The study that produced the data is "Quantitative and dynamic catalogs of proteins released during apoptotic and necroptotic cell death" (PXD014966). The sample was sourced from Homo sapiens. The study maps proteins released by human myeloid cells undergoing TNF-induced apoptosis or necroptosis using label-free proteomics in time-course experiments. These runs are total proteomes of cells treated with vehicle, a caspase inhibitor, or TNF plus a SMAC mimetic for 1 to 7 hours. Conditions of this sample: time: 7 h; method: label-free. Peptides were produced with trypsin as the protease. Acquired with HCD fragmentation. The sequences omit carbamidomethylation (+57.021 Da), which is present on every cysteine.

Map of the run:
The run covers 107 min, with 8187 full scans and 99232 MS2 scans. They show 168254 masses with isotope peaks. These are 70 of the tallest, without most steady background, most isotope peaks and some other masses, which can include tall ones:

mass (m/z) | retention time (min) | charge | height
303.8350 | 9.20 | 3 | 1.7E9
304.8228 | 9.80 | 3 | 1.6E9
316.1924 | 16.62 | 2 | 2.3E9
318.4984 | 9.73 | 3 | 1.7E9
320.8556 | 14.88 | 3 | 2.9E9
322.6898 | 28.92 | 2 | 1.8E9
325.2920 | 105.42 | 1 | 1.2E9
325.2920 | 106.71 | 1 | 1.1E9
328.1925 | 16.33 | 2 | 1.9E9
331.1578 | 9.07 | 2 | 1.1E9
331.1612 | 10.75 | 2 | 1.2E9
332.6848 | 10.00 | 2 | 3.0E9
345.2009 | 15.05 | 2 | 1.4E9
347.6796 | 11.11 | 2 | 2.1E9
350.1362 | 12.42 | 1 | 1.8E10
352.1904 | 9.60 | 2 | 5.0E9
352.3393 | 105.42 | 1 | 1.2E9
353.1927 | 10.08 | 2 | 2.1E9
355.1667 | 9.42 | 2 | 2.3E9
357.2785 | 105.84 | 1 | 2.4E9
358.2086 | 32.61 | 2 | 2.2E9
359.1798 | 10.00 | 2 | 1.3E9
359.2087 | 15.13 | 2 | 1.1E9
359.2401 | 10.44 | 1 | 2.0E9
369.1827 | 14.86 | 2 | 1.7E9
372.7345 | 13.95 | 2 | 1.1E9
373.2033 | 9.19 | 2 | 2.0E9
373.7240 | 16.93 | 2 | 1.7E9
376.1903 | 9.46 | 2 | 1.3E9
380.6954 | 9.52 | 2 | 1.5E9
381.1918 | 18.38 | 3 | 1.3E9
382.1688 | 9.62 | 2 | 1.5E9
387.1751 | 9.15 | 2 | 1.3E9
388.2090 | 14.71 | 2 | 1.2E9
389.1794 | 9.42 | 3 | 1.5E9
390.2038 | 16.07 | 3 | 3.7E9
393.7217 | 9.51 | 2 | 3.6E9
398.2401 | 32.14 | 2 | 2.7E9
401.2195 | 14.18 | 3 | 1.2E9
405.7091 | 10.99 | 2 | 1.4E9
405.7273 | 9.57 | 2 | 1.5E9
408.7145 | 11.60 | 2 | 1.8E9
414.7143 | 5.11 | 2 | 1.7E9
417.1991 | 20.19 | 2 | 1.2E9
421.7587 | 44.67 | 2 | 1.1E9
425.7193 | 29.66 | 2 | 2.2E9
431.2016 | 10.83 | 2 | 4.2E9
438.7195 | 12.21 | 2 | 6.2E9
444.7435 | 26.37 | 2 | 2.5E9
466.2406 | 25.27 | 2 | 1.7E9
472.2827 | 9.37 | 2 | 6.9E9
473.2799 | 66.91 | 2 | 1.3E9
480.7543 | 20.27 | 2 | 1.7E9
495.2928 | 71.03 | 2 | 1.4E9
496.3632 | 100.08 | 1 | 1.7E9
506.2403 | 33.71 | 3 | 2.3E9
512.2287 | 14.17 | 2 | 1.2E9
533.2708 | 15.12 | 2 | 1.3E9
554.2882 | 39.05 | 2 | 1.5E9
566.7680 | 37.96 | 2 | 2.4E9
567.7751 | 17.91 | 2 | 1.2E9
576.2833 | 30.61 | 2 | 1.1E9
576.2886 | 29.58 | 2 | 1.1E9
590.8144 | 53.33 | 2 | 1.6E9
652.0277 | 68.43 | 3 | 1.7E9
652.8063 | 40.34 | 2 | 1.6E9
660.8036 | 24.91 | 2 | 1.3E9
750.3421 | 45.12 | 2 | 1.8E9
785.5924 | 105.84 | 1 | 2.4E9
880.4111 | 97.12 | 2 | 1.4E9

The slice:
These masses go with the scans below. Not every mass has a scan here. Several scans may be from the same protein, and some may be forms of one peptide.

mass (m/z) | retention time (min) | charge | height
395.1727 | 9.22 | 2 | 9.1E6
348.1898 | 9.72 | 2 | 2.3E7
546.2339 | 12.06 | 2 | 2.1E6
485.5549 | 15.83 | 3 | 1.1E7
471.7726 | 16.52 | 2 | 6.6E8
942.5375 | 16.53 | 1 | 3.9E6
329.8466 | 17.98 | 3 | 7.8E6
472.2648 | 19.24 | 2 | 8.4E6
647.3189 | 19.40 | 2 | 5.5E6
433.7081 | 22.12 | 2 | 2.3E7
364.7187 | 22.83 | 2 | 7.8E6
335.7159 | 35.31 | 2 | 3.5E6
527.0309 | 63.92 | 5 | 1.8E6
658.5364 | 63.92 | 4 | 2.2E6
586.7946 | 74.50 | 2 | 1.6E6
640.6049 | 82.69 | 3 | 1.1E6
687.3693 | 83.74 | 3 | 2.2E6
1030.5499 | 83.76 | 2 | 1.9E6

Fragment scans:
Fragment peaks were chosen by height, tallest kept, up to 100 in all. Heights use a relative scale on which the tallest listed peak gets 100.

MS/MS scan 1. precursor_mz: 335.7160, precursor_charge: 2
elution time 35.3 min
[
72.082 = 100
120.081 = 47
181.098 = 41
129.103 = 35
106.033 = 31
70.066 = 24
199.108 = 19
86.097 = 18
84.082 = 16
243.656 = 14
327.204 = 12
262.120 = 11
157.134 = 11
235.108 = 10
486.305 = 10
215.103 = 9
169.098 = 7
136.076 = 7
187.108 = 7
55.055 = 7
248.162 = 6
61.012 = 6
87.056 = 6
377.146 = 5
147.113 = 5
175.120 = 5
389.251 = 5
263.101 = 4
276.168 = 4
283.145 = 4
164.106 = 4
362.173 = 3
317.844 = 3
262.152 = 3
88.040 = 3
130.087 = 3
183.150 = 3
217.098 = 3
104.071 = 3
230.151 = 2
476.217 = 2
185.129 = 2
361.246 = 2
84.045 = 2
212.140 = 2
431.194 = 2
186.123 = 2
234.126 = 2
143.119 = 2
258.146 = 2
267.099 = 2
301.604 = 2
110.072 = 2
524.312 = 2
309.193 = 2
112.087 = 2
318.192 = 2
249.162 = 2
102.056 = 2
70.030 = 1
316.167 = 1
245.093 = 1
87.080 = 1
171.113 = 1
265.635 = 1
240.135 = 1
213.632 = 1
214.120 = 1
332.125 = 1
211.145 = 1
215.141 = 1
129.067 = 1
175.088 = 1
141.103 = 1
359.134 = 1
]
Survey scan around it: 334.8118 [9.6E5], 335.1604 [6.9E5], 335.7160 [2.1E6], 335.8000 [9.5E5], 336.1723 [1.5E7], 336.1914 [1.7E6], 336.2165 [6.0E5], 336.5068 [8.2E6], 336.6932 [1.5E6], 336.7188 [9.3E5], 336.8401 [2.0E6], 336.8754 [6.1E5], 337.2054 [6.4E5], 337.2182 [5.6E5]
Identified fragments: nothing assigned
Match: none found

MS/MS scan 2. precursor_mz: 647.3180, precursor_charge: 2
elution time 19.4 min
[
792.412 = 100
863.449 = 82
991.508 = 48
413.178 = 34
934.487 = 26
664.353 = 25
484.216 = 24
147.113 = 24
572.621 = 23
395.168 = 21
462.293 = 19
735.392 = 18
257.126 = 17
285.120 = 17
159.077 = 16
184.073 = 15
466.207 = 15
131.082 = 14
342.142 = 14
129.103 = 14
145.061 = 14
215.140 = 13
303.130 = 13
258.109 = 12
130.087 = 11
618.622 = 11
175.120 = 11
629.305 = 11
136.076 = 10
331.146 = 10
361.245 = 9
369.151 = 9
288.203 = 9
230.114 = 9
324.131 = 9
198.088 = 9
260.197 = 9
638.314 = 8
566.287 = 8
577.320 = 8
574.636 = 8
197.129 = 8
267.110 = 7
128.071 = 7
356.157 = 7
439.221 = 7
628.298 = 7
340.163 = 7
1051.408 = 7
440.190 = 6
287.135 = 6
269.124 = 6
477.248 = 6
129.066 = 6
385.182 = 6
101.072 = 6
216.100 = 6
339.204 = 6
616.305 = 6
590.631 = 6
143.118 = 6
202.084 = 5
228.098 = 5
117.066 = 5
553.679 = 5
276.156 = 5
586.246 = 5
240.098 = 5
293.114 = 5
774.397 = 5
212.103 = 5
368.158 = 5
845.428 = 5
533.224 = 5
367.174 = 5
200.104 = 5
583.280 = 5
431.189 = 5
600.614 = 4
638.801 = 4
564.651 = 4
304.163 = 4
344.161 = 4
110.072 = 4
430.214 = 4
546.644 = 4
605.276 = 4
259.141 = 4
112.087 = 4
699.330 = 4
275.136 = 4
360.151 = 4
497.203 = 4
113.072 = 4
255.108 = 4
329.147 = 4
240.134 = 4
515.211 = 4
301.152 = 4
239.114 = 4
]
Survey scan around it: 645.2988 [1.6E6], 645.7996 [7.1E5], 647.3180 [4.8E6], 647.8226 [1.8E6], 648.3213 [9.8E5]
Identified fragments:
| m/z | ion |
|---|---|
| 147.113 | y1 +K |
| 260.197 | y2 +I |
| 361.245 | y3 +T |
| 462.293 | y4 +T |
| 577.320 | y5 +D |
| 664.353 | y6 +S |
| 735.392 | y7 +A |
| 792.412 | y8 +G |
| 863.449 | y9 +A |
| 934.487 | y10 +A |
| 991.508 | y11 +G |
| 145.061 | b2 +GS |
| 202.084 | b3 +G |
| 303.130 | b4 +T |
| 360.151 | b5 +G |
| 431.189 | b6 +A |
| 129.103 | y1-H2O |
| 130.087 | y1-NH3 |
| 774.397 | y8-H2O |
| 566.287 | y13-H2O(2+) |
| 184.073 | b3-H2O |
| 285.120 | b4-H2O |
| 342.142 | b5-H2O |
| 413.178 | b6-H2O |
| 484.216 | b7-H2O |
| 117.066 | a2 |
| 275.136 | a4 |
| 638.314 | precursor-H2O(2+) |
| 638.801 | precursor-NH3(2+) |
| 101.072 | internal GA-CO |
| 129.066 | internal GA |
| 131.082 | internal GT-CO |
| 159.077 | internal GT |
| 197.129 | internal TI-H2O |
| 198.088 | internal GTG-H2O |
| 200.104 | internal GAA |
| 212.103 | internal TGA-H2O |
| 215.140 | internal TI |
| 216.100 | internal GTG |
| 230.114 | internal TGA |
| 257.126 | internal GAAG |
| 287.135 | internal GTGA |
| 301.152 | internal TGAA |
Match: GSGTGAAGASDTTIK
ID confidence: very high, 99%
Could also be: none in contention

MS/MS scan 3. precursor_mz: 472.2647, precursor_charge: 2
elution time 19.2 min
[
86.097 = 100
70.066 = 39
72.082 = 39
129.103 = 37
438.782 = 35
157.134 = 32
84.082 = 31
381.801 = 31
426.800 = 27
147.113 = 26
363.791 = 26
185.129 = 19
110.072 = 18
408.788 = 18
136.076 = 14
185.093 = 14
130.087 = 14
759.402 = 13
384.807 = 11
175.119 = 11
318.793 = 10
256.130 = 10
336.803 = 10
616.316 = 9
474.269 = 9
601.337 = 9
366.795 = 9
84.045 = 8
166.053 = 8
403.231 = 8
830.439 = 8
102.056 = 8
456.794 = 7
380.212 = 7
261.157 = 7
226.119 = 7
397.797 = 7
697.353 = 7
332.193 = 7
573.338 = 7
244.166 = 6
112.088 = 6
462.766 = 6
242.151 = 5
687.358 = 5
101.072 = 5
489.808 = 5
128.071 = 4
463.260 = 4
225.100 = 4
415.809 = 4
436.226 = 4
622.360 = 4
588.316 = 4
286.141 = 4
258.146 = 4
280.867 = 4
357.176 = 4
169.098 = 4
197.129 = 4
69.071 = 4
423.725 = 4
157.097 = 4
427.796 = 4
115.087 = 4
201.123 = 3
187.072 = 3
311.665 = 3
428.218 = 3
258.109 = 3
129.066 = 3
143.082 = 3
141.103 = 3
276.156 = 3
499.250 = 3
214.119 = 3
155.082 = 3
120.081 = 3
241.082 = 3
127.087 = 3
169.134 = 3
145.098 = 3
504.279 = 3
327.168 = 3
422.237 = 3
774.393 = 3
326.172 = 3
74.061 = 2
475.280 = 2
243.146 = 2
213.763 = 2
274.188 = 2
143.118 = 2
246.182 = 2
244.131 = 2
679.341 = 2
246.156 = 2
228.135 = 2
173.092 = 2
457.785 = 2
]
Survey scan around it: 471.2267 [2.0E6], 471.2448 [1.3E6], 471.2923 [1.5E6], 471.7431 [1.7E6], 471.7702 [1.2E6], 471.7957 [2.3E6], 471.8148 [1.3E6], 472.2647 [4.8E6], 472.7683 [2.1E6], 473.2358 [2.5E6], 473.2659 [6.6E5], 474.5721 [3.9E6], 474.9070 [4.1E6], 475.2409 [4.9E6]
Identified fragments:
| m/z | ion |
|---|---|
| 147.113 | y1 +K |
| 261.157 | y2 +N |
| 332.193 | y3 +A |
| 403.231 | y4 +A |
| 474.269 | y5 +A |
| 573.338 | y6 +V |
| 759.402 | y8 +GQ[+0.9840] |
| 830.439 | y9 +A |
| 185.129 | b2 +IA |
| 242.151 | b3 +G |
| 129.103 | y1-H2O |
| 130.087 | y1-NH3 |
| 243.146 | y2-H2O |
| 244.131 | y2-NH3 |
| 157.134 | a2 |
| 463.260 | precursor-H2O(2+) |
| 214.119 | internal AAA |
| 258.109 | internal AGQ[+0.9840] |
| 286.141 | internal GQ[+0.9840]V |
| 357.176 | internal AGQ[+0.9840]V |
| 72.082 | V immonium |
| 84.082 | K-NH3 immonium |
| 86.097 | L/I immonium |
Match: IAGQ[+0.9840]VAAANK
ID confidence: very high, 99%
Could also be: none in contention

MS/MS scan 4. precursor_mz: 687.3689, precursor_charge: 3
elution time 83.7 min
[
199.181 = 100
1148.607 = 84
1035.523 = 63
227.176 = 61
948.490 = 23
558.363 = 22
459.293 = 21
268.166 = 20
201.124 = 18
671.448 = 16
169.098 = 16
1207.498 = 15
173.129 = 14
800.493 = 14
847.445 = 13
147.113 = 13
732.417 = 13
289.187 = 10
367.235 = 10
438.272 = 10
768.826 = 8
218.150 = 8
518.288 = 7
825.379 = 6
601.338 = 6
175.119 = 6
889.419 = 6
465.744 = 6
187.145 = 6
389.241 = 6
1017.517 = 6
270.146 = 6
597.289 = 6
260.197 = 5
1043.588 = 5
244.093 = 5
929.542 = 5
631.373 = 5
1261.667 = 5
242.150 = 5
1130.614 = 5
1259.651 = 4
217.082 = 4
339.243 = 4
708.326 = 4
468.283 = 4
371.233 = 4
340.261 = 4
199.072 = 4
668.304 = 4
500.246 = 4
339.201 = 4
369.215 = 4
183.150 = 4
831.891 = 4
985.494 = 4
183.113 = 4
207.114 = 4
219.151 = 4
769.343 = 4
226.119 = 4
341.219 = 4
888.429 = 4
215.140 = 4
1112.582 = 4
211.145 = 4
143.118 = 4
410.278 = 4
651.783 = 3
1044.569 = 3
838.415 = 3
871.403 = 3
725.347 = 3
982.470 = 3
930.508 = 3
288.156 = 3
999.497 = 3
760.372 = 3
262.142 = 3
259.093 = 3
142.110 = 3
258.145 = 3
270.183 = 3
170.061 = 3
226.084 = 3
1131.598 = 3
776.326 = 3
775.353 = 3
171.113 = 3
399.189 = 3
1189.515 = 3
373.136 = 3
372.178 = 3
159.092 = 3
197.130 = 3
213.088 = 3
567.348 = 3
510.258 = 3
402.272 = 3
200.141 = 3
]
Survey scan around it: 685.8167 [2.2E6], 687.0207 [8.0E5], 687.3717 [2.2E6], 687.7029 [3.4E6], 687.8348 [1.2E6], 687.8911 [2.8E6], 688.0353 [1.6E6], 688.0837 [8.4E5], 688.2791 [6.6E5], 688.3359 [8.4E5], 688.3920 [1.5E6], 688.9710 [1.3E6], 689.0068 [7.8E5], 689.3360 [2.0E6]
Identified fragments:
| m/z | ion |
|---|---|
| 147.113 | y1 +K |
| 218.150 | y2 +A |
| 289.187 | y3 +A |
| 402.272 | y4 +L |
| 459.293 | y5 +G |
| 558.363 | y6 +V |
| 671.448 | y7 +I |
| 800.493 | y8 +E |
| 929.542 | y9 +E |
| 1043.588 | y10 +N |
| 1259.651 | y12 +SE |
| 201.124 | b2 +VT |
| 369.215 | b4 +PA |
| 468.283 | b5 +V |
| 567.348 | b6 +V |
| 1017.517 | b10 |
| 200.141 | y2-H2O |
| 183.113 | b2-H2O |
| 173.129 | a2 |
| 270.183 | a3 |
| 341.219 | a4 |
| 242.150 | internal GLA |
| 268.166 | internal PAV |
| 270.146 | internal TPA |
| 367.235 | internal PAVV |
| 372.178 | internal EEI |
| 373.136 | internal ENE |
| 438.272 | internal PAVVA |
| 601.338 | internal PAVVAY |
Match: VTPAVVAYSENEEIVGLAAK
ID confidence: very high, 99%
Could also be: none in contention
Probably co-isolated: LILSTDTLEELK, 2+, precursor 687.89. Ions: b2 227.176, y2 260.197, b3 340.261, y3 389.241, y5 631.373, y6 732.417, y7 847.445, y8 948.490, y9 1035.523, y10 1148.607

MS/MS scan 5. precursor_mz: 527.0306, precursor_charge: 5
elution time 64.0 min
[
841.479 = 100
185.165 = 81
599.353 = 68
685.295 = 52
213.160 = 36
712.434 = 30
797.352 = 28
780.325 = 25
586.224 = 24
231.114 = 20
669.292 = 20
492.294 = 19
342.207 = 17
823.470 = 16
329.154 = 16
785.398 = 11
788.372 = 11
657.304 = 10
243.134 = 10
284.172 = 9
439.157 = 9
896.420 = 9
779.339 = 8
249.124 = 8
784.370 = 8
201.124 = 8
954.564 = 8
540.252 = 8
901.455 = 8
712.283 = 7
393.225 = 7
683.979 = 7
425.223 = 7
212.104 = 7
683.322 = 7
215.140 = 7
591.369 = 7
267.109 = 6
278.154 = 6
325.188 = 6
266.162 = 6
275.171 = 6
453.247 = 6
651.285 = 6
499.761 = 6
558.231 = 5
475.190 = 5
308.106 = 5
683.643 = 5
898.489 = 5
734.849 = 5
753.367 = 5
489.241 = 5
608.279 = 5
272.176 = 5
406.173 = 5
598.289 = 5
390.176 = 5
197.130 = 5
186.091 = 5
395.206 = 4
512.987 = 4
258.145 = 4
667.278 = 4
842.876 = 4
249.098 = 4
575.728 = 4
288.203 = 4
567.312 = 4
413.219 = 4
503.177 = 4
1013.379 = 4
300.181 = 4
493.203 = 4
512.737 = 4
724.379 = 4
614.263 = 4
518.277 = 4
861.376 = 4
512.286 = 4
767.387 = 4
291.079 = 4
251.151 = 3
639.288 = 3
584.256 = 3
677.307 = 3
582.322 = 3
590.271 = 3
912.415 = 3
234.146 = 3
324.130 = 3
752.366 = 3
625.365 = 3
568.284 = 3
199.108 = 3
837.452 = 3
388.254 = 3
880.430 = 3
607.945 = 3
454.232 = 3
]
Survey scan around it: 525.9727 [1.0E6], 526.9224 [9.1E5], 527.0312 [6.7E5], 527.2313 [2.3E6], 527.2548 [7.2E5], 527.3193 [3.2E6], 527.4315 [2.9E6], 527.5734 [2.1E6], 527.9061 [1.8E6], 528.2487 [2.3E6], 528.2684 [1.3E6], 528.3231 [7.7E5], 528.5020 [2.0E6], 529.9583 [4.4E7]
Identified fragments:
| m/z | ion |
|---|---|
| 284.172 | y2 +HK |
| 413.219 | y3 +E |
| 512.286 | y4 +V |
| 625.365 | y5 +L |
| 785.398 | y6 +C |
| 898.489 | y7 +I |
| 518.277 | y8(2+) +H |
| 598.289 | y9(2+) +C |
| 734.849 | y11(2+) +CI |
| 842.876 | y13(2+) +SE |
| 607.945 | y14(3+) +H |
| 683.322 | y16(3+) +PE |
| 266.162 | y2-H2O |
| 395.206 | y3-H2O |
| 767.387 | y6-H2O |
| 406.173 | b3-H2O |
| 249.124 | a2 |
| 608.279 | y14(3+) M+1 |
Match: EFFCPEHSECICHICLVEHK
ID confidence: high, 90%
Could also be: none in contention

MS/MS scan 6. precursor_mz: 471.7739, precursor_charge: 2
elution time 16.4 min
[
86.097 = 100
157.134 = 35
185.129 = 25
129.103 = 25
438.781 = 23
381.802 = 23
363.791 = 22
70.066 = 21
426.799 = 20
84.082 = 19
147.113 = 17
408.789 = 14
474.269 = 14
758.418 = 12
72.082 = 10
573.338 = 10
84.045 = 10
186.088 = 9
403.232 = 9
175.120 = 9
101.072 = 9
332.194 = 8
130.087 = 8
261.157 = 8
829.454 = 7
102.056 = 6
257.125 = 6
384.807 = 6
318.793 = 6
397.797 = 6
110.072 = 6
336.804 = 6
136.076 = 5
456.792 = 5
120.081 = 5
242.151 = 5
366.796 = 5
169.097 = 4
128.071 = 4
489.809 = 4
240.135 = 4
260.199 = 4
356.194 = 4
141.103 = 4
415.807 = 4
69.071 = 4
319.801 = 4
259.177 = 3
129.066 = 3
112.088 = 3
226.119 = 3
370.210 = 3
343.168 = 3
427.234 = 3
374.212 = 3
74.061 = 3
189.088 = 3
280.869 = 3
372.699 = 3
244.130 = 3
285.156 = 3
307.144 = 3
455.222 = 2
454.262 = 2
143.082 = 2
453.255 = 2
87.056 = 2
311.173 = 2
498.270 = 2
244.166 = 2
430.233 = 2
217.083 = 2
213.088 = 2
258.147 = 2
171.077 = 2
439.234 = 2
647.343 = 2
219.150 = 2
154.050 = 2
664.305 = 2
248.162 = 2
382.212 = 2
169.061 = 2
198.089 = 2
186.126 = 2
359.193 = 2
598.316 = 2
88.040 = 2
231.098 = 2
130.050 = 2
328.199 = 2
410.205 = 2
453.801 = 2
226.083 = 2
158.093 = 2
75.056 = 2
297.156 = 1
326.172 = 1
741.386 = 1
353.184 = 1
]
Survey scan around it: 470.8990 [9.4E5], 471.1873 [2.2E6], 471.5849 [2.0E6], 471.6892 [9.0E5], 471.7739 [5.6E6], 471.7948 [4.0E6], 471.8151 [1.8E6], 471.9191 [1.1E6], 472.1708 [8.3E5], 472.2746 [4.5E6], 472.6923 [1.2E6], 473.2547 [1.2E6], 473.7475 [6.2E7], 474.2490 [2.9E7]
Compared with scan 3, this peptide measures about 0.98 Da lighter. The peaks in common include that scan's b2, b3, y1, y2, y3, y4, y5 and y6. Shifted by that mass: that scan's y8 to 758.418, y9 to 829.454.
Identified fragments:
| m/z | ion |
|---|---|
| 147.113 | y1 +K |
| 261.157 | y2 +N |
| 332.194 | y3 +A |
| 403.232 | y4 +A |
| 474.269 | y5 +A |
| 573.338 | y6 +V |
| 758.418 | y8 +GQ |
| 829.454 | y9 +A |
| 185.129 | b2 +IA |
| 242.151 | b3 +G |
| 370.210 | b4 +Q |
| 129.103 | y1-H2O |
| 130.087 | y1-NH3 |
| 244.130 | y2-NH3 |
| 741.386 | y8-NH3 |
| 353.184 | b4-NH3 |
| 157.134 | a2 |
| 129.066 | internal AG |
| 143.082 | internal AA |
| 158.093 | internal GQ-CO |
| 186.088 | internal GQ |
| 257.125 | internal AGQ |
| 285.156 | internal GQV |
| 356.194 | internal AGQV |
| 72.082 | V immonium |
| 84.045 | Q-NH3 immonium |
| 84.082 | K-NH3 immonium |
| 86.097 | L/I immonium |
| 87.056 | N immonium |
| 101.072 | Q immonium |
Match: IAGQVAAANK
ID confidence: very high, 99%
Could also be: none in contention

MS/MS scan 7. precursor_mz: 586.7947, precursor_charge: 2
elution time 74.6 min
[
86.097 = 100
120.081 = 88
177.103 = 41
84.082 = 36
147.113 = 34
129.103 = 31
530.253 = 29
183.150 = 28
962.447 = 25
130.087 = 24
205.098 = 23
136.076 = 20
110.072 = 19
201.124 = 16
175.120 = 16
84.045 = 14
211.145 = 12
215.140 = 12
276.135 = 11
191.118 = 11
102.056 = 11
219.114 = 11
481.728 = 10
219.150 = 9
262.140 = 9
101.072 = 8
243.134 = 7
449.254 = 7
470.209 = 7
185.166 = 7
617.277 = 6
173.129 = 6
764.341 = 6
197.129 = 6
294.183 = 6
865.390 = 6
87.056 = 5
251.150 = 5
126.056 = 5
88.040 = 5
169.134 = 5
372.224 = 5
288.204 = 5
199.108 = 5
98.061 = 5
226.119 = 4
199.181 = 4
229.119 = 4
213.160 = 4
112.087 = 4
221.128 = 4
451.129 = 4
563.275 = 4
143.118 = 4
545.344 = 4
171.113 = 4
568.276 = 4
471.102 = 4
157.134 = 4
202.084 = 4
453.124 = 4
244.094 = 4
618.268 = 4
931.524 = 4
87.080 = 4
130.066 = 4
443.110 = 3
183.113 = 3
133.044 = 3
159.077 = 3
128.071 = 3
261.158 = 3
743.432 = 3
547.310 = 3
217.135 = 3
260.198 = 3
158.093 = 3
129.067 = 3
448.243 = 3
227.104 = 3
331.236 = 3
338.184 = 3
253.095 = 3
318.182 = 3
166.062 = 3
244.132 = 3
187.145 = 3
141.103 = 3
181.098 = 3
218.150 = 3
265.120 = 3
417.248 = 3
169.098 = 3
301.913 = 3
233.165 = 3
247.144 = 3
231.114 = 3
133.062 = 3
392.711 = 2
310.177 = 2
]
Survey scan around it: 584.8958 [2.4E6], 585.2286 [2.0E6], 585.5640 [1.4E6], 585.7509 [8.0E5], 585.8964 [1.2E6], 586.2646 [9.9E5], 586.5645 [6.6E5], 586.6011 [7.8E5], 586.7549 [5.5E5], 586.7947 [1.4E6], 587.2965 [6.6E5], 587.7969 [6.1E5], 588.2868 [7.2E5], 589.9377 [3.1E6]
Identified fragments:
| m/z | ion |
|---|---|
| 147.113 | y1 +K |
| 310.177 | y2 +Y |
| 470.209 | y3 +C |
| 617.277 | y4 +F |
| 764.341 | y5 +F |
| 865.390 | y6 +T |
| 962.447 | y7 +P |
| 481.728 | y7(2+) |
| 530.253 | y8(2+) +P |
| 211.145 | b2 +LP |
| 129.103 | y1-H2O |
| 130.087 | y1-NH3 |
| 183.150 | a2 |
| 171.113 | internal PT-CO |
| 181.098 | internal PT-H2O |
| 199.108 | internal PT |
| 84.082 | K-NH3 immonium |
| 86.097 | L/I immonium |
| 120.081 | F immonium |
| 133.044 | C(cam) immonium |
| 136.076 | Y immonium |
Match: LPPTFFCYK
ID confidence: very high, 99%
Could also be: none in contention

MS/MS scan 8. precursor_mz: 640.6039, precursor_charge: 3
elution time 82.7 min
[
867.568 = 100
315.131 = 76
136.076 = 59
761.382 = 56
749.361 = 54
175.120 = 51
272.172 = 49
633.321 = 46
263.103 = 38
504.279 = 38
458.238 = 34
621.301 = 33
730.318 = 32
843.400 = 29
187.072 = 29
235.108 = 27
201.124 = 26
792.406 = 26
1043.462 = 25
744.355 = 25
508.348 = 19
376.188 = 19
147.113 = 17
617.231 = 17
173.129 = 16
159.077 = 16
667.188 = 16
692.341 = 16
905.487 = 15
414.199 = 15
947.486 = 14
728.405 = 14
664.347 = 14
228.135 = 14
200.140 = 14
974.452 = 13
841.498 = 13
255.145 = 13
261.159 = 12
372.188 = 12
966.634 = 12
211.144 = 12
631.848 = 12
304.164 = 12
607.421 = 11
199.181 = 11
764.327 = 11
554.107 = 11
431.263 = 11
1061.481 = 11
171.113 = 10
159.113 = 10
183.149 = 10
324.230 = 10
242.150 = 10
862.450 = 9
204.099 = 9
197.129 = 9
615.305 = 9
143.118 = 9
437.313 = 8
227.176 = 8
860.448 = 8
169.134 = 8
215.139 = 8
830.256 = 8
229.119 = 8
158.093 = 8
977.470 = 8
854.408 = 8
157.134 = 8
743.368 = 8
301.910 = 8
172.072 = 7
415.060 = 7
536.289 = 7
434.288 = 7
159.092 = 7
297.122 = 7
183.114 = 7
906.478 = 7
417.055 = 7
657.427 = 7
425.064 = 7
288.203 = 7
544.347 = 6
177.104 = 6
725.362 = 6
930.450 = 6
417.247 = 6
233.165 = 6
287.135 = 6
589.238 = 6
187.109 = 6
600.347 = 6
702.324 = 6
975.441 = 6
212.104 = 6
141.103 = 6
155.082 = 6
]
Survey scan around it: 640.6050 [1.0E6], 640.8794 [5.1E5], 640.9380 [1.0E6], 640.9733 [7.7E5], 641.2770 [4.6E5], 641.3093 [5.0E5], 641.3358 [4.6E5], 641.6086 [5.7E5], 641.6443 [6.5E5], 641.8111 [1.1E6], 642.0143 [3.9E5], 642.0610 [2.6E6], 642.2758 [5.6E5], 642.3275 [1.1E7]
Identified fragments:
| m/z | ion |
|---|---|
| 175.120 | y1 +R |
| 272.172 | y2 +P |
| 458.238 | y4 +GE |
| 621.301 | y5 +Y |
| 692.341 | y6 +A |
| 749.361 | y7 +G |
| 862.450 | y8 +I |
| 977.470 | y9 +D |
| 172.072 | b2 +GN |
| 425.064 | b4 +E[+52.9115]A |
| 554.107 | b5 +E |
| 667.188 | b6 +L |
| 830.256 | b7 +Y |
| 158.093 | y1-NH3 |
| 255.145 | y2-NH3 |
| 242.150 | internal IGA |
| 136.076 | Y immonium |
Match: GNEAELYIDIGAYGEPR plus an iron(III) ion in place of three protons (+52.911 Da), site not determined
ID confidence: high, 90%
Could also be: none in contention

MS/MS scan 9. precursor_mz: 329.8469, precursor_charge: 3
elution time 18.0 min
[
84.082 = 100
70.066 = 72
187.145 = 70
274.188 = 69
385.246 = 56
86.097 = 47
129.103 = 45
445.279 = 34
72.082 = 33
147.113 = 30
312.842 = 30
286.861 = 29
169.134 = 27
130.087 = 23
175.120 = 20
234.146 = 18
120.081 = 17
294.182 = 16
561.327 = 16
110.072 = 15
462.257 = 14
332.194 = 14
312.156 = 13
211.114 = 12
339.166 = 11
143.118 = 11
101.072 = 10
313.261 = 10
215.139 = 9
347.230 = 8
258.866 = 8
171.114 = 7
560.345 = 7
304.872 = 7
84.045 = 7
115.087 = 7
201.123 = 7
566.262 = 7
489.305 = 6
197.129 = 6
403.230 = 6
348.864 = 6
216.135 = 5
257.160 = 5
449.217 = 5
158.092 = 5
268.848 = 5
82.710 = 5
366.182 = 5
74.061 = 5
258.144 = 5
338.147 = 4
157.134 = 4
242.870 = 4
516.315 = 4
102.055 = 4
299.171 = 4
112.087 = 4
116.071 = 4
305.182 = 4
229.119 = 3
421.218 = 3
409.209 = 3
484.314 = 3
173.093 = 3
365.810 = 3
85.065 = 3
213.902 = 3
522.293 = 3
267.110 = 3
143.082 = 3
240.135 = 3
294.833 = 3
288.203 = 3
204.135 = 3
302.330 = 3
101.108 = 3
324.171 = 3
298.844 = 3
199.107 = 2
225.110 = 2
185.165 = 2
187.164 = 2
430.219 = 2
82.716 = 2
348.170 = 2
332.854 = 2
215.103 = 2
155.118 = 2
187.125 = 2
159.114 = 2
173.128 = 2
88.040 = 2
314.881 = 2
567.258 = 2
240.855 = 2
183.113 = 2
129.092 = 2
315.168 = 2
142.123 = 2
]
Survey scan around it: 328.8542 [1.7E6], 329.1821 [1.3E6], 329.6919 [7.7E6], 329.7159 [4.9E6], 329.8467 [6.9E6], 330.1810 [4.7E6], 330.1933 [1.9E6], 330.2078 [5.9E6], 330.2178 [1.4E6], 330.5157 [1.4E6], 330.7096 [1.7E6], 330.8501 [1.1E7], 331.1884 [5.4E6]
Identified fragments:
| m/z | ion |
|---|---|
| 147.113 | y1 +K |
| 74.061 | y1(2+) |
| 294.182 | y2 +F |
| 409.209 | y3 +D |
| 522.293 | y4 +L |
| 430.219 | y7(2+) +AEH |
| 421.218 | b7(2+) |
| 129.103 | y1-H2O |
| 130.087 | y1-NH3 |
| 183.113 | b2-NH3 |
| 312.156 | b3-NH3 |
| 449.217 | b4-NH3 |
| 225.110 | b4-NH3(2+) |
| 339.166 | b6-NH3(2+) |
| 101.108 | a1 |
| 324.171 | precursor-NH3(3+) |
| 84.045 | E-H2O immonium |
| 84.082 | K-NH3 immonium |
| 86.097 | L/I immonium |
| 88.040 | D immonium |
| 102.055 | E immonium |
| 110.072 | H immonium |
| 120.081 | F immonium |
Match: KAEHLDFK
ID confidence: very high, 98%
Could also be: none in contention

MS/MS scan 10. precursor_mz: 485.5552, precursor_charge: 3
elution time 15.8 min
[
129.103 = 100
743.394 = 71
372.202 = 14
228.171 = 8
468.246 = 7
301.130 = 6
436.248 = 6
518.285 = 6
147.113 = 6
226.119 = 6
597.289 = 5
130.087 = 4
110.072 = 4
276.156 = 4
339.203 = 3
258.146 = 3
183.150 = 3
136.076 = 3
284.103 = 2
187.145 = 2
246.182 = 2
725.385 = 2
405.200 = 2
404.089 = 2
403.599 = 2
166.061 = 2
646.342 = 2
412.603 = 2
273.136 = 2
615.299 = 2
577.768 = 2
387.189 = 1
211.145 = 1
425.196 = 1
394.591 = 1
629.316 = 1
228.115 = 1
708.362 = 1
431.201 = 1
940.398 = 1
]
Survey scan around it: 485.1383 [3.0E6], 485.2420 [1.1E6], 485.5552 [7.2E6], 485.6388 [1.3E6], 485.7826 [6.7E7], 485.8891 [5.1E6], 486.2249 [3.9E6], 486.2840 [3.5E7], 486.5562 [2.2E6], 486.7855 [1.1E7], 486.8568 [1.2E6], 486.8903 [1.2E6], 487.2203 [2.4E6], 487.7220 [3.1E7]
Identified fragments:
| m/z | ion |
|---|---|
| 147.113 | y1 +K |
| 246.182 | y2 +V |
| 940.398 | y8 |
| 577.768 | y10(2+) +TI |
| 431.201 | y11(3+) +H |
| 301.130 | b2 +YH |
| 129.103 | y1-H2O |
| 130.087 | y1-NH3 |
| 228.171 | y2-H2O |
| 273.136 | a2 |
| 110.072 | H immonium |
| 136.076 | Y immonium |
Match: YHTINGHN[-17.0265]CEVK
ID confidence: very low, 25%
Could also be: YHTIN[-17.0265]GHNCEVK (very low, 10%); another sequence or form (moderate, 65%)
The peaks do not settle the modification site.

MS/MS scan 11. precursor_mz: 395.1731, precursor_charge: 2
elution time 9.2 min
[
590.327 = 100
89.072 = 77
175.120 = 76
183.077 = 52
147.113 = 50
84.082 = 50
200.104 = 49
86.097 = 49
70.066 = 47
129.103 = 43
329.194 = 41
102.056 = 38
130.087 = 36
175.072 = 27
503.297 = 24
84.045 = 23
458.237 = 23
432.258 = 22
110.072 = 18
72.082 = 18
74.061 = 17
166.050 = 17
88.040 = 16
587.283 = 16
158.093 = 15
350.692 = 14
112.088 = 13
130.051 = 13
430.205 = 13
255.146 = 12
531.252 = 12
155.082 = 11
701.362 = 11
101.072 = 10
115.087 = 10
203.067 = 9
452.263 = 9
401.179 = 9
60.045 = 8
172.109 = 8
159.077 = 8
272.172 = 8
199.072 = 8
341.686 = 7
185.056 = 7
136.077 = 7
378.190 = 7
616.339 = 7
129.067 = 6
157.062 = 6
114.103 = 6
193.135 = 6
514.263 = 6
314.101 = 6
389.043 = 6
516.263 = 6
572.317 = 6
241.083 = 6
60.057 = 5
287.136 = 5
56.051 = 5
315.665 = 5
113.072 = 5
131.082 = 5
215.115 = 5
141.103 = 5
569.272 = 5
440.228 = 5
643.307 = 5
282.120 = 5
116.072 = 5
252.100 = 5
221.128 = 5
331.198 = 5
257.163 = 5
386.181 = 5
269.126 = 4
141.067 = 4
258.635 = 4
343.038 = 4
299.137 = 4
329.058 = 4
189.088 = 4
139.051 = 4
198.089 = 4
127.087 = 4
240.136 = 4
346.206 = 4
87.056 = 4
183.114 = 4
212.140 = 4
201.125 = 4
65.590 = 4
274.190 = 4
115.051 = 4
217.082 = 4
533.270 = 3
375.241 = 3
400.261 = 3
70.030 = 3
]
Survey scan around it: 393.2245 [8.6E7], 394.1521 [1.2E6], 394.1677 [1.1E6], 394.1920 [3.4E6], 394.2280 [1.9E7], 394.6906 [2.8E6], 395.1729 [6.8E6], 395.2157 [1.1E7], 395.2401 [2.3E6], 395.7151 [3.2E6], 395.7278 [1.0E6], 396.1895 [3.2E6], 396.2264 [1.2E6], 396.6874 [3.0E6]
Identified fragments:
| m/z | ion |
|---|---|
| 175.120 | y1 +R |
| 272.172 | y2 +P |
| 329.194 | y3 +G |
| 458.237 | y4 +E |
| 587.283 | y5 +E |
| 203.067 | b2 +DS |
| 158.093 | y1-NH3 |
| 255.146 | y2-NH3 |
| 440.228 | y4-H2O |
| 569.272 | y5-H2O |
| 185.056 | b2-H2O |
| 314.101 | b3-H2O |
| 88.040 | a1 |
| 175.072 | a2 |
| 60.045 | S immonium |
| 70.066 | P immonium |
| 84.045 | E-H2O immonium |
| 102.056 | E immonium |
| 112.088 | R-NH3 immonium |
Match: DSEEGPR
ID confidence: very high, 98%
Could also be: none in contention

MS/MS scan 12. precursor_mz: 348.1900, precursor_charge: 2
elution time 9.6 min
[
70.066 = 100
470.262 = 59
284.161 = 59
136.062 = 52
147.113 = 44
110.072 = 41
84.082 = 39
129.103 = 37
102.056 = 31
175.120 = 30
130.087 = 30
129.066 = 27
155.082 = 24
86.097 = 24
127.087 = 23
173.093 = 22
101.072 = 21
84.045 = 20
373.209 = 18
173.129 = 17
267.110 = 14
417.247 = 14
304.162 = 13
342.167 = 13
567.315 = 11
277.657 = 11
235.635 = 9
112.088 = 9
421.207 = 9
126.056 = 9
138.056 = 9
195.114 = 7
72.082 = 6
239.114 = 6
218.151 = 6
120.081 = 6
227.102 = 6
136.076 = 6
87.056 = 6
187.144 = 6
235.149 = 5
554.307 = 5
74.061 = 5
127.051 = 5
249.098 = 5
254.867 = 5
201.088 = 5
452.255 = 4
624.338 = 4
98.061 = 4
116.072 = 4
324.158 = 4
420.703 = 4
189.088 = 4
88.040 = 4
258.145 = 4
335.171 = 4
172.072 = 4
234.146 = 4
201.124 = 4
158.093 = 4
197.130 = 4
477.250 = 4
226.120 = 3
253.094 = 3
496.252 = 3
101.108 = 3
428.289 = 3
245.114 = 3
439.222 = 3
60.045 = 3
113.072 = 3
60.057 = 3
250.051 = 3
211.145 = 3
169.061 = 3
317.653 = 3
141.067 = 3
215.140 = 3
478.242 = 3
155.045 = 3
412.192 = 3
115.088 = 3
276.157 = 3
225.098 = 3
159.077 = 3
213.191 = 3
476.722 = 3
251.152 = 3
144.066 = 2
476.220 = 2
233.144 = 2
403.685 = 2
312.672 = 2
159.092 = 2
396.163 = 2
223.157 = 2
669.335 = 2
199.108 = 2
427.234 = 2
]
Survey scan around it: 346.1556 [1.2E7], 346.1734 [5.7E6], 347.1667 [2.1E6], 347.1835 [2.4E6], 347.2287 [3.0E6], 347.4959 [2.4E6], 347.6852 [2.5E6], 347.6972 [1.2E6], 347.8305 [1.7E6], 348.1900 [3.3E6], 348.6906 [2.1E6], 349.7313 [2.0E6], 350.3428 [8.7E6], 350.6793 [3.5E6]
Identified fragments:
| m/z | ion |
|---|---|
| 147.113 | y1 +K |
| 276.157 | y2 +E |
| 373.209 | y3 +P |
| 470.262 | y4 +P |
| 235.635 | y4(2+) |
| 567.315 | y5 +P |
| 284.161 | y5(2+) |
| 624.338 | y6 +G |
| 312.672 | y6(2+) |
| 129.066 | b2 +AG |
| 226.120 | b3 +P |
| 129.103 | y1-H2O |
| 130.087 | y1-NH3 |
| 258.145 | y2-H2O |
| 452.255 | y4-H2O |
| 304.162 | y6-NH3(2+) |
| 101.072 | a2 |
| 324.158 | internal PPE |
| 421.207 | internal PPPE |
| 70.066 | P immonium |
| 84.045 | E-H2O immonium |
| 84.082 | K-NH3 immonium |
| 101.108 | K immonium |
| 102.056 | E immonium |
Match: AGPPPEK
ID confidence: very high, 99%
Could also be: none in contention

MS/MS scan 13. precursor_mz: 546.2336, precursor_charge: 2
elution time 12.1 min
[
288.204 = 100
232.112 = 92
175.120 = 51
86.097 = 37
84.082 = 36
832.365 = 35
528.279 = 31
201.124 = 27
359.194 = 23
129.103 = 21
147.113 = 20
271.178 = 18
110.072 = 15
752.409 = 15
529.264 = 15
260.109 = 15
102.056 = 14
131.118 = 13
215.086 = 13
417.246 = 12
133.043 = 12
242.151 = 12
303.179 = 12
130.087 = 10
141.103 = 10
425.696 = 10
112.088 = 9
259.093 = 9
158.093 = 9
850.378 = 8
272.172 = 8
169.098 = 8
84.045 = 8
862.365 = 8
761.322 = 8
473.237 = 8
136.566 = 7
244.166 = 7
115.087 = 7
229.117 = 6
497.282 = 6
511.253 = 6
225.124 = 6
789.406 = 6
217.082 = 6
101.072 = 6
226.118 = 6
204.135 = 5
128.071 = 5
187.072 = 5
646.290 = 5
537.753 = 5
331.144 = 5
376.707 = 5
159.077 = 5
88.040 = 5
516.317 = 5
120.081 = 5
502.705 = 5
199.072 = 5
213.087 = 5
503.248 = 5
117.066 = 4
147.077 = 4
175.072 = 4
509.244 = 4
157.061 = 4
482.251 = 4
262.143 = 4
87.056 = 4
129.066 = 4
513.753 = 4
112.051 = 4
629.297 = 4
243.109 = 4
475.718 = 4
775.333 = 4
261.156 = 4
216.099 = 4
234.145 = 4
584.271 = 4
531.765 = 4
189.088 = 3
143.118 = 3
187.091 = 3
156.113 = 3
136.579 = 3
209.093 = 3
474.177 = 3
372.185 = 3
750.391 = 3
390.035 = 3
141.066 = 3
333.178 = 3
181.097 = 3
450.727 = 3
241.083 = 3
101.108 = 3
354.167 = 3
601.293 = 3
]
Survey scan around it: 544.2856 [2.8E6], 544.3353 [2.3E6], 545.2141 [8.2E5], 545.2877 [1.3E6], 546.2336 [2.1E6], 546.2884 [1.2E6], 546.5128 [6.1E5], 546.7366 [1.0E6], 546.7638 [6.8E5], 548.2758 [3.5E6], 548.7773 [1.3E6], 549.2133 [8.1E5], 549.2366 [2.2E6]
Identified fragments:
| m/z | ion |
|---|---|
| 147.113 | y1 +K |
| 262.143 | y2 +D |
| 359.194 | y3 +P |
| 473.237 | y4 +N |
| 601.293 | y5 +Q |
| 761.322 | y6 +C |
| 832.365 | y7 +A |
| 260.109 | b2 +CV |
| 331.144 | b3 +A |
| 129.103 | y1-H2O |
| 130.087 | y1-NH3 |
| 584.271 | y5-NH3 |
| 133.043 | a1 |
| 232.112 | a2 |
| 474.177 | internal ACQN |
| 84.045 | Q-NH3 immonium |
| 84.082 | K-NH3 immonium |
| 87.056 | N immonium |
| 88.040 | D immonium |
| 101.072 | Q immonium |
| 101.108 | K immonium |
Match: CVACQNPDK
ID confidence: very high, 99%
Could also be: none in contention

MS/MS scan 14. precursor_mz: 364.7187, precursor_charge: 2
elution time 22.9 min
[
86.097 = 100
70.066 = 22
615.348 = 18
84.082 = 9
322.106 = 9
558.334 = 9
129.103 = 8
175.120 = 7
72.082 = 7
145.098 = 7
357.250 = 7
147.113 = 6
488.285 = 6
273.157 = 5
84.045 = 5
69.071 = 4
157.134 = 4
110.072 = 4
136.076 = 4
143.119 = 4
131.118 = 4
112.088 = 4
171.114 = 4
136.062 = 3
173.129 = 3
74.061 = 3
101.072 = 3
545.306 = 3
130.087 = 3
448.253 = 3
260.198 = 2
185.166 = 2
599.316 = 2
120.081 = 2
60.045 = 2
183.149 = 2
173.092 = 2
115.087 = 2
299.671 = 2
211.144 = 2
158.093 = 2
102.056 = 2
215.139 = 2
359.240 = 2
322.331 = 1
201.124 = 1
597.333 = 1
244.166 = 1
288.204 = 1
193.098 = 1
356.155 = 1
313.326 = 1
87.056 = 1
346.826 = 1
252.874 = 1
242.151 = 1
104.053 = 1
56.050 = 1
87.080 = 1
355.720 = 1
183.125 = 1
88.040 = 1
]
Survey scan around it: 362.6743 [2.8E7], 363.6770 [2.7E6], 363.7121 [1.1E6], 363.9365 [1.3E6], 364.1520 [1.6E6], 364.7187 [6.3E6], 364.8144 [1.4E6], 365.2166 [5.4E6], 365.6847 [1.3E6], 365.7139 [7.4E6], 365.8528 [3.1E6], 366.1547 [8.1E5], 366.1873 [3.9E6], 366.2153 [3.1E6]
Identified fragments:
| m/z | ion |
|---|---|
| 147.113 | y1 +K |
| 260.198 | y2 +I |
| 357.250 | y3 +P |
| 615.348 | y7 |
| 171.114 | b2 +IG |
| 129.103 | y1-H2O |
| 130.087 | y1-NH3 |
| 242.151 | y5-H2O(2+) |
| 597.333 | y7-H2O |
| 143.119 | a2 |
| 183.149 | internal PI-CO |
| 211.144 | internal PI |
| 60.045 | S immonium |
| 70.066 | P immonium |
| 84.082 | K-NH3 immonium |
| 86.097 | L/I immonium |
Match: IGGGSPIK
ID confidence: very high, 98%
Could also be: none in contention

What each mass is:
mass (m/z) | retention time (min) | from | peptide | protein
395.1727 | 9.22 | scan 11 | DSEEGPR | HDGFL2
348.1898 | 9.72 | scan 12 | AGPPPEK | HNRNPUL1
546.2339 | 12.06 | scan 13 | CVACQNPDK | RANBP2
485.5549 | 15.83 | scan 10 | YHTINGHN[-17.0265]CEVK (only a guess) | HNRNPA3, if the peptide is right
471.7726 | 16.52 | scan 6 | IAGQVAAANK | RPS19
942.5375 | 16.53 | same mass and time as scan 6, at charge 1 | IAGQVAAANK | RPS19
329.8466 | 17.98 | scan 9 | KAEHLDFK | RANBP2
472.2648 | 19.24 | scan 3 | IAGQ[+0.9840]VAAANK | RPS19
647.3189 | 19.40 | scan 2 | GSGTGAAGASDTTIK | RANBP2 (or a close relative)
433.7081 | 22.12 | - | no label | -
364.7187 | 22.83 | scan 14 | IGGGSPIK | FECH
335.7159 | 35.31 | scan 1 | no label | -
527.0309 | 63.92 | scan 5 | EFFCPEHSECICHICLVEHK | TRIM25
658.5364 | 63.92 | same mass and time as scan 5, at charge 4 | EFFCPEHSECICHICLVEHK | TRIM25
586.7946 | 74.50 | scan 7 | LPPTFFCYK | RANBP2
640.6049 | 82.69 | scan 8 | GNEAELYIDIGAYGEPR and an iron(III) ion in place of three protons (+52.911 Da), position not fixed by the fragments | DHCR24
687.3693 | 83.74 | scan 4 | VTPAVVAYSENEEIVGLAAK | HSPA14
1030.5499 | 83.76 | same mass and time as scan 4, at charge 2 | VTPAVVAYSENEEIVGLAAK | HSPA14

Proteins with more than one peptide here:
- Scans 2, 7, 9 and 13: 4 peptides of E3 SUMO-protein ligase RanBP2 (RANBP2, P49792). These scans cover residues 1563-1571, 2198-2212, 2653-2661 and 3178-3185 of its 3224 residues. 1 of the peptides could also come from a close relative.